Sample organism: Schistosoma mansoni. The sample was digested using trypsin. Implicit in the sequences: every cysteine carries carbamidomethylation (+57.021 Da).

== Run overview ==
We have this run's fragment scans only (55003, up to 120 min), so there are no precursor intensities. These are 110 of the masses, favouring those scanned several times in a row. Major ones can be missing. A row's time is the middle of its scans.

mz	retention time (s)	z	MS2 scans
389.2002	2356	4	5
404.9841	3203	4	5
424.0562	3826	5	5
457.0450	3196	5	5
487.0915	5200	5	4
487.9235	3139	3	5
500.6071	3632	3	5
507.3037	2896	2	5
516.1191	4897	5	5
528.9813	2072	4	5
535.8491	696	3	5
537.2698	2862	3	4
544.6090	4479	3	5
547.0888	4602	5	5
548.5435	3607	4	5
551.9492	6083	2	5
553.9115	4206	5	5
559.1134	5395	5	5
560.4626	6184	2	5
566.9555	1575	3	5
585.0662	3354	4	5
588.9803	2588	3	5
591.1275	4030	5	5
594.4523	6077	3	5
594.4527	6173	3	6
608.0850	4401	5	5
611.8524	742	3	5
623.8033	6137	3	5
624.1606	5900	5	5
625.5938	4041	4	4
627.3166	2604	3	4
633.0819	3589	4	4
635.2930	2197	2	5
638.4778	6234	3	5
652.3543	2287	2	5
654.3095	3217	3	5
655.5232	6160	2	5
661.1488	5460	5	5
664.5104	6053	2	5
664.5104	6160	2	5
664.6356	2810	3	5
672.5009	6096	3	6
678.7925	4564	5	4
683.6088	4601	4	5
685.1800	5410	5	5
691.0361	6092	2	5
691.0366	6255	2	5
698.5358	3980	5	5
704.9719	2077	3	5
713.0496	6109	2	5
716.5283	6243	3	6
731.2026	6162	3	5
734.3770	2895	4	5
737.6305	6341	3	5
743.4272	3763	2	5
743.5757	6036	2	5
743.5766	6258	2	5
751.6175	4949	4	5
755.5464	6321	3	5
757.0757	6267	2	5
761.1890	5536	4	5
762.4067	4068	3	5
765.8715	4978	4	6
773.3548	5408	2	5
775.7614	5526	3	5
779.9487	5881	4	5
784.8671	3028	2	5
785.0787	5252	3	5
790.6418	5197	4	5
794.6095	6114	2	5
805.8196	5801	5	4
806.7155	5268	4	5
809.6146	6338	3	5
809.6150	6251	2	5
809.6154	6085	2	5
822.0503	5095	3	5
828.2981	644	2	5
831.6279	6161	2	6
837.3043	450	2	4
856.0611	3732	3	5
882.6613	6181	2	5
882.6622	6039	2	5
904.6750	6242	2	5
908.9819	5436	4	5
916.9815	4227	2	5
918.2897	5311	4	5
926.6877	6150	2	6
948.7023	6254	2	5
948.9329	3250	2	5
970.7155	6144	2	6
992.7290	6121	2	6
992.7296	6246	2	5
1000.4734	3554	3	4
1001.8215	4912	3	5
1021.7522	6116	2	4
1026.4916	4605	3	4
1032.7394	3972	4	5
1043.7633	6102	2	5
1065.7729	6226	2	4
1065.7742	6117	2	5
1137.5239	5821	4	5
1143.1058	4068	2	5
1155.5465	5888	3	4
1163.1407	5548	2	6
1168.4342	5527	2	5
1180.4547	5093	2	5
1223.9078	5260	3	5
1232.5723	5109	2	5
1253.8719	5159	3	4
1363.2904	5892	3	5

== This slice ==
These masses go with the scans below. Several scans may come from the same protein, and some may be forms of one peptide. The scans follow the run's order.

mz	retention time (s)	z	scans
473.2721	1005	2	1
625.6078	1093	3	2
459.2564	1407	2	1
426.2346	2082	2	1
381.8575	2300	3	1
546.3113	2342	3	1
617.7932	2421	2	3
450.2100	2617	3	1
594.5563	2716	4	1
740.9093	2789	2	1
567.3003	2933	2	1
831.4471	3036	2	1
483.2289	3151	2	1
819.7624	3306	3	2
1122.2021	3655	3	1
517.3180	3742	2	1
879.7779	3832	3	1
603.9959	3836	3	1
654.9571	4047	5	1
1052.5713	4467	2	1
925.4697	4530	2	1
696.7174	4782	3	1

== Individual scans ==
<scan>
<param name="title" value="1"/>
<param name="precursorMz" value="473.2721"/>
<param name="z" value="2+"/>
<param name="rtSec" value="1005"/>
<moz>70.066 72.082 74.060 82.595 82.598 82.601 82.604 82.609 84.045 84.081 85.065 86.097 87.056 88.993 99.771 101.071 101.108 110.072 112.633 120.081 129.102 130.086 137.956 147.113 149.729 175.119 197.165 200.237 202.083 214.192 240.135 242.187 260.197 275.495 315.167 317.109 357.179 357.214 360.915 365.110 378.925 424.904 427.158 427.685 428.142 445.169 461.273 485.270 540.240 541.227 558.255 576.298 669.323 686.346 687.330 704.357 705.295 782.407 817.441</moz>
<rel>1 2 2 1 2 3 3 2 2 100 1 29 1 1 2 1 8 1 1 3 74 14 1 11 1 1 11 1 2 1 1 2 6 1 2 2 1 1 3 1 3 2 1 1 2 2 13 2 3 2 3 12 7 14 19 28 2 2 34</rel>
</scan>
Best candidate: KIQDSNLK
Conf.: very high, 99%
From: Vacuolar ATP synthase subunit e, putative (G4M0F7)
Ion assignments: 84.081 (K-NH3 immonium), 129.102 (y1-H2O+), 817.441 (y7+), 86.097 (L/I immonium), 704.357 (y6+), 687.330 (y6-NH3+), 130.086 (y1-NH3+), 686.346 (b6+), 461.273 (y4+), 576.298 (y5+), 147.113 (y1+), 101.108 (a1+), 669.323 (b6-NH3+), 260.197 (y2+), 782.407 (b7-NH3+), 242.187 (b2+), 485.270 (b4+), 445.169 (internal-QDSN), 317.109 (internal-DSN), 315.167 (internal-SNL), 84.045 (Q-NH3 immonium), 202.083 (internal-SN), 214.192 (a2+), 357.214 (y3-NH3+), 357.179 (internal-IQD), 87.056 (N immonium), 101.071 (Q immonium)

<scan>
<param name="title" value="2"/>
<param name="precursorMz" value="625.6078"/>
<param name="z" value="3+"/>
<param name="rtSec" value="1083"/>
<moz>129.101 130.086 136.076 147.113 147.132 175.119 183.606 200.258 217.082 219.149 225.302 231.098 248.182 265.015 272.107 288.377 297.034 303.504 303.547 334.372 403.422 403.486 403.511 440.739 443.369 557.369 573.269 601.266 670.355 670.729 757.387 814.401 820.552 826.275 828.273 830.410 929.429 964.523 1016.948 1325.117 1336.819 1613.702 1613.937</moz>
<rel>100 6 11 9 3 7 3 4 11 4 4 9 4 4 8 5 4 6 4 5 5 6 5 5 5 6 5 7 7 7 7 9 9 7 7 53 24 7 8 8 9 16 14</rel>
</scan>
Best candidate: unassigned

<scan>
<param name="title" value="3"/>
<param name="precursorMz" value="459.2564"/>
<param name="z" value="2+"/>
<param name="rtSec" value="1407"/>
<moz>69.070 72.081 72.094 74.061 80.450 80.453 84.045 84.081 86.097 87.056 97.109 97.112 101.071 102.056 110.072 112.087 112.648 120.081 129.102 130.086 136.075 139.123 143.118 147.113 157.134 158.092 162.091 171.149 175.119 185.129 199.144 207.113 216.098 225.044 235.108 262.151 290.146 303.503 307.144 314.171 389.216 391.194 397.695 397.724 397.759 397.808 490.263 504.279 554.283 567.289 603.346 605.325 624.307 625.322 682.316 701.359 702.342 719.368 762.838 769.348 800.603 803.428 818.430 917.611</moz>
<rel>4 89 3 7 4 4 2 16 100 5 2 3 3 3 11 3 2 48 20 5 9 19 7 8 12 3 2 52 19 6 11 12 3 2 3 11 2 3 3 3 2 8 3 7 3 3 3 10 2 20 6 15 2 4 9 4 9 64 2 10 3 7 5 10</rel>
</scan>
Best candidate: VVNTLESR
Conf.: very high, 99%
From: Vacuolar ATP synthase subunit e, putative (G4M0F7)
Ion assignments: 86.097 (L/I immonium), 72.081 (V immonium), 719.368 (y6+), 171.149 (a2+), 175.119 (y1+), 605.325 (y5+), 262.151 (y2+), 199.144 (b2+), 504.279 (y4+), 702.342 (y6-NH3+), 391.194 (y3+), 74.061 (T immonium), 87.056 (N immonium), 818.430 (y7+), 701.359 (y6-H2O+), 158.092 (y1-NH3+), 216.098 (internal-NT), 112.087 (R-NH3 immonium), 102.056 (E immonium), 84.045 (E-H2O immonium)

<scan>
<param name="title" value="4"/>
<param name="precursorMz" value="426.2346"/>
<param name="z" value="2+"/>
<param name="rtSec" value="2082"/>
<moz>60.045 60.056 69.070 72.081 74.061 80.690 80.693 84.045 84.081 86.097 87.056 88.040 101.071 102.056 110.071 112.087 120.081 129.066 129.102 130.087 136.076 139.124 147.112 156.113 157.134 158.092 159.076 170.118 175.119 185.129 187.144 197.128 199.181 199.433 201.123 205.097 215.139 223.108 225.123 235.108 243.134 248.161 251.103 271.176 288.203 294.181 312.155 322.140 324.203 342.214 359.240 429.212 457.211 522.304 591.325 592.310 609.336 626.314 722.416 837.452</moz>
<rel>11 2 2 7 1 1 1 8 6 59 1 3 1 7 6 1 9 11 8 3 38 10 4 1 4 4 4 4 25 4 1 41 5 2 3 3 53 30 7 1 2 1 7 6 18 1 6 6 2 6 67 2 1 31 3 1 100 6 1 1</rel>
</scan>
Best candidate: EISYAIR
Conf.: very high, 99%
From: dynamin GTPase (A0A3Q0KF72)
Ion assignments: 609.336 (y5+), 359.240 (y3+), 86.097 (L/I immonium), 215.139 (a2+), 136.076 (Y immonium), 522.304 (y4+), 223.108 (internal-SY-CO), 175.119 (y1+), 288.203 (y2+), 60.045 (S immonium), 84.045 (E-H2O immonium), 251.103 (internal-SY), 102.056 (a1+), 225.123 (b2-H2O+), 271.176 (y2-NH3+), 322.140 (internal-SYA), 312.155 (b3-H2O+), 342.214 (y3-NH3+), 157.134 (internal-AI-CO), 158.092 (y1-NH3+), 185.129 (internal-AI), 591.325 (y5-H2O+), 201.123 (internal-IS), 243.134 (b2+), 235.108 (internal-YA), 722.416 (y6+), 592.310 (y5-NH3+), 112.087 (R-NH3 immonium)

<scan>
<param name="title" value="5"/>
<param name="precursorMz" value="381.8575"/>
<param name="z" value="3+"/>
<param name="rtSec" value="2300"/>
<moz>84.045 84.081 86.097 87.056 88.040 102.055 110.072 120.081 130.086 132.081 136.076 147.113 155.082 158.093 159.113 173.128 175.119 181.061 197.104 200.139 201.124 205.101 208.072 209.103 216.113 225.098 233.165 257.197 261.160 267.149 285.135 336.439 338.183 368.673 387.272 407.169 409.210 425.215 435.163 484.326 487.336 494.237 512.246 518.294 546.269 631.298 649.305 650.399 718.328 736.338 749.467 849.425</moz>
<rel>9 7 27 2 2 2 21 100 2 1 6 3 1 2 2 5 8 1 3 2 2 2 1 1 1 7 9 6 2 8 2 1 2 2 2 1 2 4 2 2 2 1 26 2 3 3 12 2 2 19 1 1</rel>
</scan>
Best candidate: FFLSHSSYR
Conf.: very high, 99%
From: dynamin GTPase (A0A3Q0KF72)
Ion assignments: 120.081 (F immonium), 86.097 (L/I immonium), 512.246 (y4+), 110.072 (H immonium), 736.338 (y6+), 649.305 (y5+), 233.165 (internal-FL-CO), 175.119 (y1+), 267.149 (a2+), 225.098 (internal-SH), 136.076 (Y immonium), 173.128 (internal-LS-CO), 425.215 (y3+), 197.104 (internal-SH-CO), 631.298 (y5-H2O+), 201.124 (internal-LS), 718.328 (y6-H2O+), 338.183 (y2+), 261.160 (internal-FL), 158.093 (y1-NH3+), 368.673 (y6++), 849.425 (y7+), 494.237 (y4-H2O+)

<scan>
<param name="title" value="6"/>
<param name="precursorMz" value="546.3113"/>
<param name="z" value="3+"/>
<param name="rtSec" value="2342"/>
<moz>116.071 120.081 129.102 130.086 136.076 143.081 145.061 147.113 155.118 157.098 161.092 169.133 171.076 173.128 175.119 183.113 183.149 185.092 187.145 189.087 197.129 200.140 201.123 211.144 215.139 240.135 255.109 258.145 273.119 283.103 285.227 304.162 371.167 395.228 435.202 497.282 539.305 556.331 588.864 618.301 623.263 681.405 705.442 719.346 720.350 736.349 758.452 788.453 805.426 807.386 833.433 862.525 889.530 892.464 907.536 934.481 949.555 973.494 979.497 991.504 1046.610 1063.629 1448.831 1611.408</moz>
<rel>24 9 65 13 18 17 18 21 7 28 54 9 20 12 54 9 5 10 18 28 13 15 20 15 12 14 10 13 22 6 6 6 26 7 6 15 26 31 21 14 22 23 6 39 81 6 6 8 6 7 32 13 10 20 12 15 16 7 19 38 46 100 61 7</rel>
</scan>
Best candidate: TSSGQLPSPLIPQRR
Conf.: high, 90%
From: dynamin GTPase (A0A3Q0KF72)
Ion assignments: 1063.629 (y9+), 1448.831 (y13+), 175.119 (y1+), 161.092 (a2+), 1046.610 (y9-NH3+), 556.331 (y4+), 189.087 (b2+), 539.305 (y4-NH3+), 681.405 (y12++), 273.119 (internal-SGQ), 588.864 (y10++), 171.076 (b2-H2O+), 949.555 (y8-NH3+), 862.525 (y7-NH3+), 255.109 (internal-SGQ-H2O), 395.228 (internal-LPSP), 705.442 (internal-PLIPQR)

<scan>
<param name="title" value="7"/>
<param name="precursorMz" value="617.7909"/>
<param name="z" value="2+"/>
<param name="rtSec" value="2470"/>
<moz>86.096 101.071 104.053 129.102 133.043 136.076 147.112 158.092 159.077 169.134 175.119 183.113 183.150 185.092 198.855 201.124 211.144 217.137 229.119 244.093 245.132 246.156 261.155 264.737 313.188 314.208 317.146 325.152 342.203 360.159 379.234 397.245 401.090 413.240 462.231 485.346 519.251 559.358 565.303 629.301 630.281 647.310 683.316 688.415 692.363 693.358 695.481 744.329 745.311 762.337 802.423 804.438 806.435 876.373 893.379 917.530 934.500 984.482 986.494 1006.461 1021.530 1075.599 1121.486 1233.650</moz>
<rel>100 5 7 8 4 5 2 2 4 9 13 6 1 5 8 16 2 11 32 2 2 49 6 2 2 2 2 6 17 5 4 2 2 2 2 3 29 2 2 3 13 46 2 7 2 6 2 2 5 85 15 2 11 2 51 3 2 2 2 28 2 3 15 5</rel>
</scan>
Best candidate: LDLMDQGTDAR
Conf.: very high, 99%
From: dynamin GTPase (A0A3Q0KF72)
Ion assignments: 86.096 (L/I immonium), 762.337 (y7+), 893.379 (y8+), 246.156 (y2+), 647.310 (y6+), 229.119 (b2+), 519.251 (y5+), 1006.461 (y9+), 342.203 (b3+), 201.124 (a2+), 1121.486 (y10+), 175.119 (y1+), 630.281 (y6-NH3+), 217.137 (internal-LM-CO), 104.053 (M immonium), 101.071 (Q immonium), 745.311 (y7-NH3+), 360.159 (internal-DLM), 159.077 (internal-GT), 629.301 (y6-H2O+), 158.092 (y1-NH3+), 744.329 (y7-H2O+), 245.132 (internal-LM), 462.231 (y4+), 314.208 (a3+), 244.093 (internal-DQ)

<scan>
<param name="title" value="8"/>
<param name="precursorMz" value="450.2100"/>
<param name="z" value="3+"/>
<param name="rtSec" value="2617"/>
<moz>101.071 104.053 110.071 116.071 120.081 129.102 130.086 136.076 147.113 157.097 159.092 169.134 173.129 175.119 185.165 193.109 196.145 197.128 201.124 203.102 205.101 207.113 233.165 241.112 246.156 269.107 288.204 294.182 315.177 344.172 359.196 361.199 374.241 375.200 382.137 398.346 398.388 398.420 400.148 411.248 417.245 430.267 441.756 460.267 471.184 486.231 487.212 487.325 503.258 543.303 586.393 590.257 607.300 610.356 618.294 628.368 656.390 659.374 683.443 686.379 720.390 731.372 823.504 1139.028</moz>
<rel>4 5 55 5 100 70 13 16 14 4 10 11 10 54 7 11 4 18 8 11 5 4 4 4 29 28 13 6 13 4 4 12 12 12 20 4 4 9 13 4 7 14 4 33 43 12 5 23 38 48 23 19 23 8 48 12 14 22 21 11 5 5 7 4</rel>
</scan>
Best candidate: HMMAFIDQEAR
Conf.: very high, 99%
From: Vacuolar ATP synthase subunit e, putative (G4M0F7)
Ion assignments: 120.081 (F immonium), 110.071 (H immonium), 175.119 (y1+), 471.184 (b4+), 503.258 (y4+), 246.156 (y2+), 269.107 (b2+), 382.137 (b3-H2O+), 400.148 (b3+), 486.231 (y4-NH3+), 375.200 (y3+), 731.372 (y6+), 104.053 (M immonium), 101.071 (Q immonium), 241.112 (a2+)
Further peaks fit a co-eluting peptide: KITSPTLM(ox)VWR, 3+, precursor 449.92. Ions: 361.199 (y2+), 430.267 (b4+), 460.267 (y3+), 607.300 (y4+), 628.368 (b6+), 720.390 (y5+)

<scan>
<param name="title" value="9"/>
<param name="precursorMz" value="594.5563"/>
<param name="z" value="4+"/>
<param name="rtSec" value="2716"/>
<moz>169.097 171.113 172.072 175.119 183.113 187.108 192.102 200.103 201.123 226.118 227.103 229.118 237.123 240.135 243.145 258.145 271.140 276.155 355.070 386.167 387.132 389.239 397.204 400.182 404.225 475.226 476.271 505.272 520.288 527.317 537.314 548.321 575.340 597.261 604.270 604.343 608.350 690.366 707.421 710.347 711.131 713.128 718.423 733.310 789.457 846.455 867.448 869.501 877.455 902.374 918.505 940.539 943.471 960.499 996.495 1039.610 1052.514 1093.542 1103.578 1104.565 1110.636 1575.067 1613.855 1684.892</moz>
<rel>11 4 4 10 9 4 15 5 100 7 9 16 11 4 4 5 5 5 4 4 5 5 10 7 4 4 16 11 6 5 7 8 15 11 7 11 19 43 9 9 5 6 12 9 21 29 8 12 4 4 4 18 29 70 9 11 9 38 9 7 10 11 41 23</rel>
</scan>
Best candidate: QVDRDLTQNVLPECVAAYRK
Conf.: high, 90%
From: Vacuolar ATP synthase subunit e, putative (G4M0F7)
Ion assignments: 690.366 (b12++), 1093.542 (y9+), 608.350 (y5+), 597.261 (b5-NH3+), 1052.514 (b9-H2O+), 710.347 (b6-NH3+), 707.421 (y6+), 996.495 (y8+), 867.448 (y7+), 537.314 (y4+), 520.288 (y4-NH3+)

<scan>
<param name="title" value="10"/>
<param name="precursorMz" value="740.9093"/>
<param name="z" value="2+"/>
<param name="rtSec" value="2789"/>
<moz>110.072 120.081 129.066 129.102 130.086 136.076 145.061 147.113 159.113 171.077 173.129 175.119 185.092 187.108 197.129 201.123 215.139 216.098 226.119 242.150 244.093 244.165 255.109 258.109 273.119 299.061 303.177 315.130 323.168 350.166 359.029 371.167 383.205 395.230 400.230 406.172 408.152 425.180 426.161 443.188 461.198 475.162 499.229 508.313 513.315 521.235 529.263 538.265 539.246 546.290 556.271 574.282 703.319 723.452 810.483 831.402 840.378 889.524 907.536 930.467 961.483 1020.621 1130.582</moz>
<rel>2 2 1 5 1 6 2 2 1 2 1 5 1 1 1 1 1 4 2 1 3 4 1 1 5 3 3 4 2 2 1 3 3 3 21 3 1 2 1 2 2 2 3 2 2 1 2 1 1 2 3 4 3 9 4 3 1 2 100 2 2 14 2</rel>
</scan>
Against scan 6, the neutral mass is about 156.11 Da lighter. The peaks in common include scan 6's y1+. Moved by the same mass: scan 6's y4+ to 400.230 (y3+ here), y9+ to 907.536 (y8+ here).
Best candidate: TSSGQLPSPLIPQR
Conf.: very high, 99%
From: dynamin GTPase (A0A3Q0KF72)
Ion assignments: 907.536 (y8+), 400.230 (y3+), 1020.621 (y9+), 723.452 (y6+), 273.119 (internal-SGQ), 175.119 (y1+), 810.483 (y7+), 574.282 (b6+), 315.130 (b4-H2O+), 303.177 (y2+), 395.230 (internal-LPSP), 383.205 (y3-NH3+), 556.271 (b6-H2O+), 513.315 (y4+), 889.524 (y8-H2O+), 461.198 (b5+), 443.188 (b5-H2O+), 508.313 (internal-PSPLI), 171.077 (b2-H2O+), 546.290 (a6+), 145.061 (internal-SG), 226.119 (internal-PQ), 258.109 (b3-H2O+), 255.109 (internal-SGQ-H2O), 185.092 (internal-PS), 242.150 (internal-QL)

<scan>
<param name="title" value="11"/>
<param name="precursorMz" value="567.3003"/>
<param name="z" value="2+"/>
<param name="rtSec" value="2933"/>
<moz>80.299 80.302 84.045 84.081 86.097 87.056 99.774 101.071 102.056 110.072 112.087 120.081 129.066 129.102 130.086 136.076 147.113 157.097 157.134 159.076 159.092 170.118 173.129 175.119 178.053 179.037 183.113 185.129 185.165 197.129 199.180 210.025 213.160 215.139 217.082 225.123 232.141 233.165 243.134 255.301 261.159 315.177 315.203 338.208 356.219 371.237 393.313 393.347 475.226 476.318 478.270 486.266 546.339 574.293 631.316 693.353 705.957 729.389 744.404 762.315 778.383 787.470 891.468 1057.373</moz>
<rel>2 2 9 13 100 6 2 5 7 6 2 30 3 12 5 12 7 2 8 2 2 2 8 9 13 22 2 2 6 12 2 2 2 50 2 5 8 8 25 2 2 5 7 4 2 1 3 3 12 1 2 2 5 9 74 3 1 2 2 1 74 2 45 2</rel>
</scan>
Best candidate: EILFGVNEGR
Conf.: very high, 99%
From: Vacuolar ATP synthase subunit e, putative (G4M0F7)
Ion assignments: 86.097 (L/I immonium), 778.383 (y7+), 631.316 (y6+), 215.139 (a2+), 891.468 (y8+), 120.081 (F immonium), 243.134 (b2+), 129.102 (internal-GV-CO), 475.226 (y4+), 574.293 (y5+), 175.119 (y1+), 84.045 (E-H2O immonium), 233.165 (internal-LF-CO), 232.141 (y2+), 102.056 (a1+), 87.056 (N immonium), 225.123 (b2-H2O+), 338.208 (b3-H2O+), 356.219 (b3+), 157.097 (internal-GV), 112.087 (R-NH3 immonium), 261.159 (internal-LF)

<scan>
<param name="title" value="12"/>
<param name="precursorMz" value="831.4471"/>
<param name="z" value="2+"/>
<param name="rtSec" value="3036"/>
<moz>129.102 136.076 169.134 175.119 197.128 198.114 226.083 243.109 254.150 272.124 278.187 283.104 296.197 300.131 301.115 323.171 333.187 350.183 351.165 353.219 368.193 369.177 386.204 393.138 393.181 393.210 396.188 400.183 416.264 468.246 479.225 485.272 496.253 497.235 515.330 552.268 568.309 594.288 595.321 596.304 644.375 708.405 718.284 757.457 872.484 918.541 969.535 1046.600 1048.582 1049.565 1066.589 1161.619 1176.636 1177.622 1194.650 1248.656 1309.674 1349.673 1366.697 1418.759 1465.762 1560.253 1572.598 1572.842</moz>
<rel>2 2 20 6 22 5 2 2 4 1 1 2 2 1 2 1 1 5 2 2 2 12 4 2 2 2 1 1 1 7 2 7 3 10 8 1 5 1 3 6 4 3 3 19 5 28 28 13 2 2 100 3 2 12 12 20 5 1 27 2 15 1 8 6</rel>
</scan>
Best candidate: VPVGDQPPDIEVQIR
Conf.: very high, 99%
From: dynamin GTPase (A0A3Q0KF72)
Ion assignments: 1066.589 (y9+), 969.535 (y8+), 1366.697 (y12+), 197.128 (b2+), 169.134 (a2+), 757.457 (y6+), 1465.762 (y13+), 1177.622 (y10-NH3+), 1194.650 (y10+), 369.177 (internal-PVGD), 497.235 (internal-PVGDQ), 515.330 (y4+), 468.246 (b5+), 485.272 (y8++), 596.304 (b6+), 175.119 (y1+), 568.309 (a6+), 872.484 (y7+), 1309.674 (y11+), 254.150 (internal-PVG), 644.375 (y5+), 301.115 (internal-GDQ), 1049.565 (y9-NH3+), 296.197 (b3+), 353.219 (b4+), 1176.636 (y10-H2O+), 1048.582 (y9-H2O+), 400.183 (internal-VGDQ), 552.268 (internal-PPDIE), 1349.673 (y12-NH3+), 416.264 (y3+), 278.187 (b3-H2O+), 323.171 (internal-QPP), 594.288 (internal-PVGDQP), 272.124 (internal-VGD)

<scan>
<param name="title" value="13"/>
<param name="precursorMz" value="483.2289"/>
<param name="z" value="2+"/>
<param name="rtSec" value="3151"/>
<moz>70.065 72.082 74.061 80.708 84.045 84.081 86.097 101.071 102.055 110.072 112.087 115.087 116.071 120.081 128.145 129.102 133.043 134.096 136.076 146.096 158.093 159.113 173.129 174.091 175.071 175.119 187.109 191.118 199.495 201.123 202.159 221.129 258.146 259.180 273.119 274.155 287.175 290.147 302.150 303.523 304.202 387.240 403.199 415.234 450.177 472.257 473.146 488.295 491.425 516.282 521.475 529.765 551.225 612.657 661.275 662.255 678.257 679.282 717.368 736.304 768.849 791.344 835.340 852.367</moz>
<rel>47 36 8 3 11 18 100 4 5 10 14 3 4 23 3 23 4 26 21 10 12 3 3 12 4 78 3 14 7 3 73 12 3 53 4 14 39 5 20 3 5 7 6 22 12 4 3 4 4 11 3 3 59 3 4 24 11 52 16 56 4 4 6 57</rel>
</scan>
Best candidate: KQTGTCDR
Conf.: low, 50%
Next best: KQTGTDCR (very low, 15%)
Ion assignments under the best match: 175.119 (y1+), 551.225 (y4+), 415.234 (b4+), 84.081 (K-NH3 immonium), 112.087 (R-NH3 immonium), 158.093 (y1-NH3+), 450.177 (y3+), 516.282 (b5+), 84.045 (Q-NH3 immonium), 74.061 (T immonium), 290.147 (y2+), 791.344 (b7+), 101.071 (Q immonium), 273.119 (y2-NH3+), 133.043 (C(cam) immonium)

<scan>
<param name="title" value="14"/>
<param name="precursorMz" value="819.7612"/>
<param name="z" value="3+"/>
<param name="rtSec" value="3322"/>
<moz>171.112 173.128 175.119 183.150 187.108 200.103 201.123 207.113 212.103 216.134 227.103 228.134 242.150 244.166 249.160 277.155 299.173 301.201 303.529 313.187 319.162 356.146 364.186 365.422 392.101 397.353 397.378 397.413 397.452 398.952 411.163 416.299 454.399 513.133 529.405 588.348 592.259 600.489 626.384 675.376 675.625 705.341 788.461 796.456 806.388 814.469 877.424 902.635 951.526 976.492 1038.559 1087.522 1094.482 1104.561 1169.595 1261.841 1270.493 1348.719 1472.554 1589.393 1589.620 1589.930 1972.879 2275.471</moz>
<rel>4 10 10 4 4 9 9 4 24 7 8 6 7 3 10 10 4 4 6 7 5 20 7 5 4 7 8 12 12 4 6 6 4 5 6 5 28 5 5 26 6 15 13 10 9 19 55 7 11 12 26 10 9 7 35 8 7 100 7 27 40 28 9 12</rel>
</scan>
Best candidate: LYSFAQQNGVPNVSYISGDKIR picked at isotope +1
Conf.: high, 85%
Next best: LYSFAQQN(deam)GVPNVSYISGDKIR (very low, 5%)
From: L-2-hydroxyglutarate dehydrogenase, mitochondrial (G4LWL6)
Ion assignments under the best match: 1348.719 (y12+), 1038.559 (y9+), 675.376 (y6+), 788.461 (y7+), 951.526 (y8+), 249.160 (a2+), 277.155 (b2+), 175.119 (y1+), 364.186 (b3+), 416.299 (y3+), 588.348 (y5+)

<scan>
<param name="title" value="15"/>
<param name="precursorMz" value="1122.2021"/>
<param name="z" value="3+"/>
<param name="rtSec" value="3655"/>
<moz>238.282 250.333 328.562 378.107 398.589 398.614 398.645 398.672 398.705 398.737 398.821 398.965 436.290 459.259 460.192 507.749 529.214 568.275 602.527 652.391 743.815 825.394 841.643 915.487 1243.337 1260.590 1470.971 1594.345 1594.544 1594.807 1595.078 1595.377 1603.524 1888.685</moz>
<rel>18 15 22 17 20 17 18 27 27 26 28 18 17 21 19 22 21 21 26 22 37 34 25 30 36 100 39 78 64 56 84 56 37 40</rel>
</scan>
Best candidate: unidentified

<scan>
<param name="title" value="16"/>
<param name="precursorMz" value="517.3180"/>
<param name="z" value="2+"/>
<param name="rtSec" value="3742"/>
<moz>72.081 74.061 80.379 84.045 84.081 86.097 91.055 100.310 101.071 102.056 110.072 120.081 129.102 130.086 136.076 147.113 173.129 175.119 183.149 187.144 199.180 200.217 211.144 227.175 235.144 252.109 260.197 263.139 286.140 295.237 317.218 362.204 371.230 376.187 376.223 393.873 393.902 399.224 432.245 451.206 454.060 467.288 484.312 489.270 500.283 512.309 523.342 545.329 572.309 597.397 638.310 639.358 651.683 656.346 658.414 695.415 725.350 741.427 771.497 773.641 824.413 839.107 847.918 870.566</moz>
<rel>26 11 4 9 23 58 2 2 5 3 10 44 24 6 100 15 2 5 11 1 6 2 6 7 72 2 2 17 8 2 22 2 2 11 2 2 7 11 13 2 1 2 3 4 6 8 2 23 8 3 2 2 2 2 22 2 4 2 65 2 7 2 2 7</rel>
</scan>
Best candidate: YVLLLDGLK
Conf.: very high, 99%
From: dynamin GTPase (A0A3Q0KF72)
Ion assignments: 136.076 (Y immonium), 235.144 (a2+), 771.497 (y7+), 86.097 (L/I immonium), 72.081 (V immonium), 129.102 (y1-H2O+), 84.081 (K-NH3 immonium), 545.329 (y5+), 658.414 (y6+), 317.218 (y3+), 263.139 (b2+), 147.113 (y1+), 432.245 (y4+), 399.224 (internal-LLDG), 286.140 (internal-LDG), 870.566 (y8+), 227.175 (internal-LL), 199.180 (internal-LL-CO), 130.086 (y1-NH3+), 260.197 (y2+), 376.223 (b3+)

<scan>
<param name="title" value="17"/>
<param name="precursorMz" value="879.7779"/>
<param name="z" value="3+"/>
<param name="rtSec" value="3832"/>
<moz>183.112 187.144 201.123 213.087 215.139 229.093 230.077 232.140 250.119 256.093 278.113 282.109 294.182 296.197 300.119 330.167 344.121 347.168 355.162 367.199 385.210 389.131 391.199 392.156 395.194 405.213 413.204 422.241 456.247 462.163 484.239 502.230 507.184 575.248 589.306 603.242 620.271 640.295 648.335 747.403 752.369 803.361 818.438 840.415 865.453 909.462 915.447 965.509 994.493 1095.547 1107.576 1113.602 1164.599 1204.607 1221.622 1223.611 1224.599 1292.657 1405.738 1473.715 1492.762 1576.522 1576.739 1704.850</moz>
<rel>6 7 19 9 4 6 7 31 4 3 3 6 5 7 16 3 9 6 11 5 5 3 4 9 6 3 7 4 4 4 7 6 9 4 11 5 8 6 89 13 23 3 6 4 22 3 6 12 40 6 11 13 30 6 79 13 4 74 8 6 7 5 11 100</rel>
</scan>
Best candidate: VTIDNNYLPDSLAGGIELYNKDGR
Conf.: very high, 99%
From: Vacuolar ATP synthase subunit e, putative (G4M0F7)
Ion assignments: 1704.850 (y16+), 1221.622 (y11+), 1292.657 (y12+), 994.493 (y8+), 232.140 (y2+), 1164.599 (y10+), 752.369 (y6+), 865.453 (y7+), 201.123 (b2+), 300.119 (internal-PDS), 1107.576 (y9+), 589.306 (y5+), 213.087 (internal-PD), 344.121 (internal-DNN), 507.184 (internal-DNNY), 392.156 (internal-NNY), 1405.738 (y13+), 230.077 (internal-DN), 1492.762 (y14+), 413.204 (internal-LPDS), 484.239 (internal-PDSLA), 296.197 (b3-H2O+), 187.144 (internal-TI-CO), 1204.607 (y11-NH3+), 229.093 (internal-NN), 347.168 (y3+), 183.112 (b2-H2O+), 640.295 (b6-NH3+), 915.447 (b8-H2O+), 282.109 (internal-PDS-H2O), 1473.715 (b14+), 391.199 (internal-NYL), 250.119 (internal-NY-CO), 215.139 (internal-TI), 803.361 (b7-NH3+), 278.113 (internal-NY), 330.167 (internal-TID), 909.462 (y17++)
Further peaks fit a co-eluting peptide: GTDDFEEFAVPEQFK, 2+, precursor 879.89. Ions: 294.182 (y2+), 389.131 (b4+), 422.241 (y3+), 648.335 (y5+), 747.403 (y6+), 818.438 (y7+), 965.509 (y8+)

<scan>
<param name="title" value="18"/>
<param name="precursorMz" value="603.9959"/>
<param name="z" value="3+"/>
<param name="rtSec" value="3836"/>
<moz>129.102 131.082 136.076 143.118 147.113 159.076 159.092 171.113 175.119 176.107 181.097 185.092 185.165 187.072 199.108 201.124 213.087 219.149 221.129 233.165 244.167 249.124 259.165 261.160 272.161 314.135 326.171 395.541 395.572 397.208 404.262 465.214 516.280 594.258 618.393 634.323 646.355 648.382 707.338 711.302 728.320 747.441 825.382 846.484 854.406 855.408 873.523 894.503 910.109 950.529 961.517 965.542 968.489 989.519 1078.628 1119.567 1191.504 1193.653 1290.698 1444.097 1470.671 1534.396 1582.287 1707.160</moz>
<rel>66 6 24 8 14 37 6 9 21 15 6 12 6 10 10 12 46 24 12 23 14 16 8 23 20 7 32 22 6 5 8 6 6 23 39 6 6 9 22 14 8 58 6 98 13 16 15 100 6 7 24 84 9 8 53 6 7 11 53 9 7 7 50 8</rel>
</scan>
Best candidate: TGLFTPDLAFETITRK
Conf.: very high, 99%
From: dynamin GTPase (A0A3Q0KF72)
Ion assignments: 894.503 (y7+), 965.542 (y8+), 129.102 (y1-H2O+), 747.441 (y6+), 1290.698 (y11+), 1078.628 (y9+), 618.393 (y5+), 159.076 (b2+), 326.171 (internal-PDL), 272.161 (b3+), 244.167 (a3+), 147.113 (y1+), 1193.653 (y10+), 404.262 (y3+), 314.135 (internal-TPD), 131.082 (a2+), 397.208 (internal-PDLA)

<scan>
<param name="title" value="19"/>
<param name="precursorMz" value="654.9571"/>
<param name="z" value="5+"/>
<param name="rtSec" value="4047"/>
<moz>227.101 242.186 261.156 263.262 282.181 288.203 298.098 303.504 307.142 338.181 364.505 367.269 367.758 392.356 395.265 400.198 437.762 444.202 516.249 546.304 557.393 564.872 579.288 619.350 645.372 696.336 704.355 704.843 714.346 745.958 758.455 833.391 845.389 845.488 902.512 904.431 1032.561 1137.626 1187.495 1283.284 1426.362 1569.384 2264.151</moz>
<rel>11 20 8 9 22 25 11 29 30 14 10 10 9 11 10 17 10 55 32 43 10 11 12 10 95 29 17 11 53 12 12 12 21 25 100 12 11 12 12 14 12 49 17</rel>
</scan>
Best candidate: GSGIVTRRPLVLQLINSRNEYAEFLHCK
Conf.: low, 60%
From: dynamin GTPase (A0A3Q0KF72), if the peptide is right
Ion assignments: 444.202 (y3+), 307.142 (y2+), 704.355 (y5+), 904.431 (y7+), 833.391 (y6+), 745.958 (b14++)

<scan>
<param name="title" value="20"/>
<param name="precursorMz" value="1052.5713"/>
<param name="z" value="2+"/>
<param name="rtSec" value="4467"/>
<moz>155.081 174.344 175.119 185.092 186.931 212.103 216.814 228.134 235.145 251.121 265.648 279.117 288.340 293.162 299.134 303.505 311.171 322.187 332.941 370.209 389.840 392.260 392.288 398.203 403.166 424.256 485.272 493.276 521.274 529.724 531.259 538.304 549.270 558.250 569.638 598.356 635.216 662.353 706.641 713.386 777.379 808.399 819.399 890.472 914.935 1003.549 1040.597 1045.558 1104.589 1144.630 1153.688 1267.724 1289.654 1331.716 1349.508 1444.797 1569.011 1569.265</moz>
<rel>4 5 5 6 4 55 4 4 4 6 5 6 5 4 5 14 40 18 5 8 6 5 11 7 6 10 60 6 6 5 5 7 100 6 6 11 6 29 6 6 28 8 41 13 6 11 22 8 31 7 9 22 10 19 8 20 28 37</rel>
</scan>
Best candidate: VYSPNVLNLTLIDLPGM(ox)TK
Conf.: high, 90%
From: dynamin GTPase (A0A3Q0KF72)
Ion assignments: 549.270 (y5+), 485.272 (y5-CH4SO+), 311.171 (internal-PNV), 1104.589 (y10+), 662.353 (y6+), 777.379 (y7+), 1040.597 (y10-CH4SO+), 1267.724 (y12-CH4SO+), 1444.797 (y13+), 1331.716 (y12+), 890.472 (y8+), 598.356 (y6-CH4SO+), 1003.549 (y9+), 424.256 (internal-PNVL), 398.203 (internal-SPNV), 403.166 (internal-PGM(ox)T), 493.276 (y9-H2O++), 713.386 (y7-CH4SO+), 531.259 (y5-H2O+), 299.134 (internal-SPN), 235.145 (a2+)

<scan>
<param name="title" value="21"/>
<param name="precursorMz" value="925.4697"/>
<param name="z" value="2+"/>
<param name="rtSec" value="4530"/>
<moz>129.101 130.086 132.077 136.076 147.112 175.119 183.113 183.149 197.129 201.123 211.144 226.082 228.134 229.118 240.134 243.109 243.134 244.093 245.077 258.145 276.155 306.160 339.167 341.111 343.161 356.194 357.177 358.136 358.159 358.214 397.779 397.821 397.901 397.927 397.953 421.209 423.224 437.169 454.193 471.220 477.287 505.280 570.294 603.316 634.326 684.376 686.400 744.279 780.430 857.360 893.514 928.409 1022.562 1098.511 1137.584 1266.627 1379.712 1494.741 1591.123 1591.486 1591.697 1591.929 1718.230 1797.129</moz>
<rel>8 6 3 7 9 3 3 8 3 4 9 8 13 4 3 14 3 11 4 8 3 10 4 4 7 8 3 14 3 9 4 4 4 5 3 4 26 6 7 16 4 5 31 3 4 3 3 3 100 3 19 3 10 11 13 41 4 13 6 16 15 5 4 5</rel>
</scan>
Best candidate: INQDIEDELPLFFEK
Conf.: very high, 99%
From: START domain-containing protein (A0A3Q0KTZ3)
Ion assignments: 780.430 (y6+), 1266.627 (y10+), 570.294 (y4+), 423.224 (y3+), 893.514 (y7+), 471.220 (b4+), 358.136 (internal-NQD), 243.109 (internal-NQ), 228.134 (b2+), 1494.741 (y12+), 1137.584 (y9+), 244.093 (internal-QD), 1022.562 (y8+), 147.112 (y1+), 211.144 (internal-LP), 358.214 (internal-PLF), 183.149 (internal-LP-CO), 258.145 (y2-H2O+), 129.101 (y1-H2O+), 356.194 (b3+), 454.193 (b4-NH3+), 130.086 (y1-NH3+), 505.280 (internal-PLFF), 245.077 (internal-ED), 634.326 (internal-PLFFE), 229.118 (internal-DI), 1379.712 (y11+), 201.123 (internal-DI-CO), 339.167 (b3-NH3+), 276.155 (y2+), 358.159 (internal-DIE), 243.134 (internal-IE), 357.177 (internal-QDI)
Further peaks fit a co-eluting peptide: AGTEAPIVIQNTPVGNLGLAICYDMR, 3+, precursor 925.14. Ions: 175.119 (y1+), 306.160 (y2+), 744.279 (y5+), 857.360 (y6+), 928.409 (y7+), 1098.511 (y9+)

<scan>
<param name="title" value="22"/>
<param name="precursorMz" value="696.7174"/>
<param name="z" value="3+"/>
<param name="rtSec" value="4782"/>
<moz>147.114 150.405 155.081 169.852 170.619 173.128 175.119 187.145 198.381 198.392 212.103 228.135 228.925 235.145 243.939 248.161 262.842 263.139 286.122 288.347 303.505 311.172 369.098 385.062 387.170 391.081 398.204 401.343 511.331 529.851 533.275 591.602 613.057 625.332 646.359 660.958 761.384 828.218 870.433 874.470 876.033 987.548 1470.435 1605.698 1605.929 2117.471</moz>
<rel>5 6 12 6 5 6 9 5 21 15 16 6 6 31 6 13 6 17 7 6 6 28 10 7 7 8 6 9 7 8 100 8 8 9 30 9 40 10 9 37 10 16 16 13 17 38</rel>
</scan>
Relative to scan 20, this peptide measures about 16.00 Da lighter. Moved by the same mass: that scan's y5+ to 533.275, y6+ to 646.359, y7+ to 761.384, y8+ to 874.470, y9+ to 987.548.
Best candidate: VYSPNVLNLTLIDLPGMTK
Conf.: high, 90%
From: dynamin GTPase (A0A3Q0KF72)
Ion assignments: 533.275 (y5+), 761.384 (y7+), 874.470 (y8+), 235.145 (a2+), 646.359 (y6+), 311.172 (internal-PNV), 263.139 (b2+), 987.548 (y9+), 212.103 (internal-PN), 248.161 (y2+), 155.081 (internal-PG), 870.433 (b8-NH3+), 286.122 (internal-PGM), 387.170 (internal-PGMT), 228.135 (internal-LN), 398.204 (internal-SPNV), 147.114 (y1+)

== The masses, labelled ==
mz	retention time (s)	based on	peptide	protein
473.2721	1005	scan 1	KIQDSNLK	Vacuolar ATP synthase subunit e, putative (G4M0F7)
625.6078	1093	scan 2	unknown	-
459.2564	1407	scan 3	VVNTLESR	Vacuolar ATP synthase subunit e, putative (G4M0F7)
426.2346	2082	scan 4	EISYAIR	dynamin GTPase (A0A3Q0KF72)
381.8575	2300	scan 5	FFLSHSSYR	dynamin GTPase (A0A3Q0KF72)
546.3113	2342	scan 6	TSSGQLPSPLIPQRR	dynamin GTPase (A0A3Q0KF72)
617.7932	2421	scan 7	LDLMDQGTDAR	dynamin GTPase (A0A3Q0KF72)
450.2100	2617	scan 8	HMMAFIDQEAR	Vacuolar ATP synthase subunit e, putative (G4M0F7)
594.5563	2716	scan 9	QVDRDLTQNVLPECVAAYRK	Vacuolar ATP synthase subunit e, putative (G4M0F7)
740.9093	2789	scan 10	TSSGQLPSPLIPQR	dynamin GTPase (A0A3Q0KF72)
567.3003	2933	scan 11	EILFGVNEGR	Vacuolar ATP synthase subunit e, putative (G4M0F7)
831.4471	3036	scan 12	VPVGDQPPDIEVQIR	dynamin GTPase (A0A3Q0KF72)
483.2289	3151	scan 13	KQTGTCDR (uncertain)	-
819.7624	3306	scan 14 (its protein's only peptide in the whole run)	LYSFAQQNGVPNVSYISGDKIR picked at isotope +1	L-2-hydroxyglutarate dehydrogenase, mitochondrial (G4LWL6) (rests on one peptide)
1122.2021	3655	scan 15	unknown	-
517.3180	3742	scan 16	YVLLLDGLK	dynamin GTPase (A0A3Q0KF72)
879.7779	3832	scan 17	VTIDNNYLPDSLAGGIELYNKDGR	Vacuolar ATP synthase subunit e, putative (G4M0F7)
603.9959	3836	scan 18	TGLFTPDLAFETITRK	dynamin GTPase (A0A3Q0KF72)
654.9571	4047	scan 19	GSGIVTRRPLVLQLINSRNEYAEFLHCK (uncertain)	dynamin GTPase (A0A3Q0KF72), if the peptide is right
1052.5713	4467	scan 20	VYSPNVLNLTLIDLPGM(ox)TK	dynamin GTPase (A0A3Q0KF72)
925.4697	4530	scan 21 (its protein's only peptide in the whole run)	INQDIEDELPLFFEK	START domain-containing protein (A0A3Q0KTZ3) (rests on one peptide)
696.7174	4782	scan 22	VYSPNVLNLTLIDLPGMTK	dynamin GTPase (A0A3Q0KF72)

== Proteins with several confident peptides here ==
- Scans 1, 3, 8, 9, 11 and 17: 6 peptides of Vacuolar ATP synthase subunit e, putative (G4M0F7). These scans cover residues 14-24, 69-76, 138-157, 165-188, 191-198 and 212-221 of its 225 residues.
- Scans 4, 5, 6, 7, 10, 12, 16, 18, 20 and 22: 9 peptides of dynamin GTPase (A0A3Q0KF72). These scans cover residues 125-158, 208-218, 259-267, 388-394, 401-416, 559-567 and 815-829 of its 829 residues. Scan 19 may belong here too.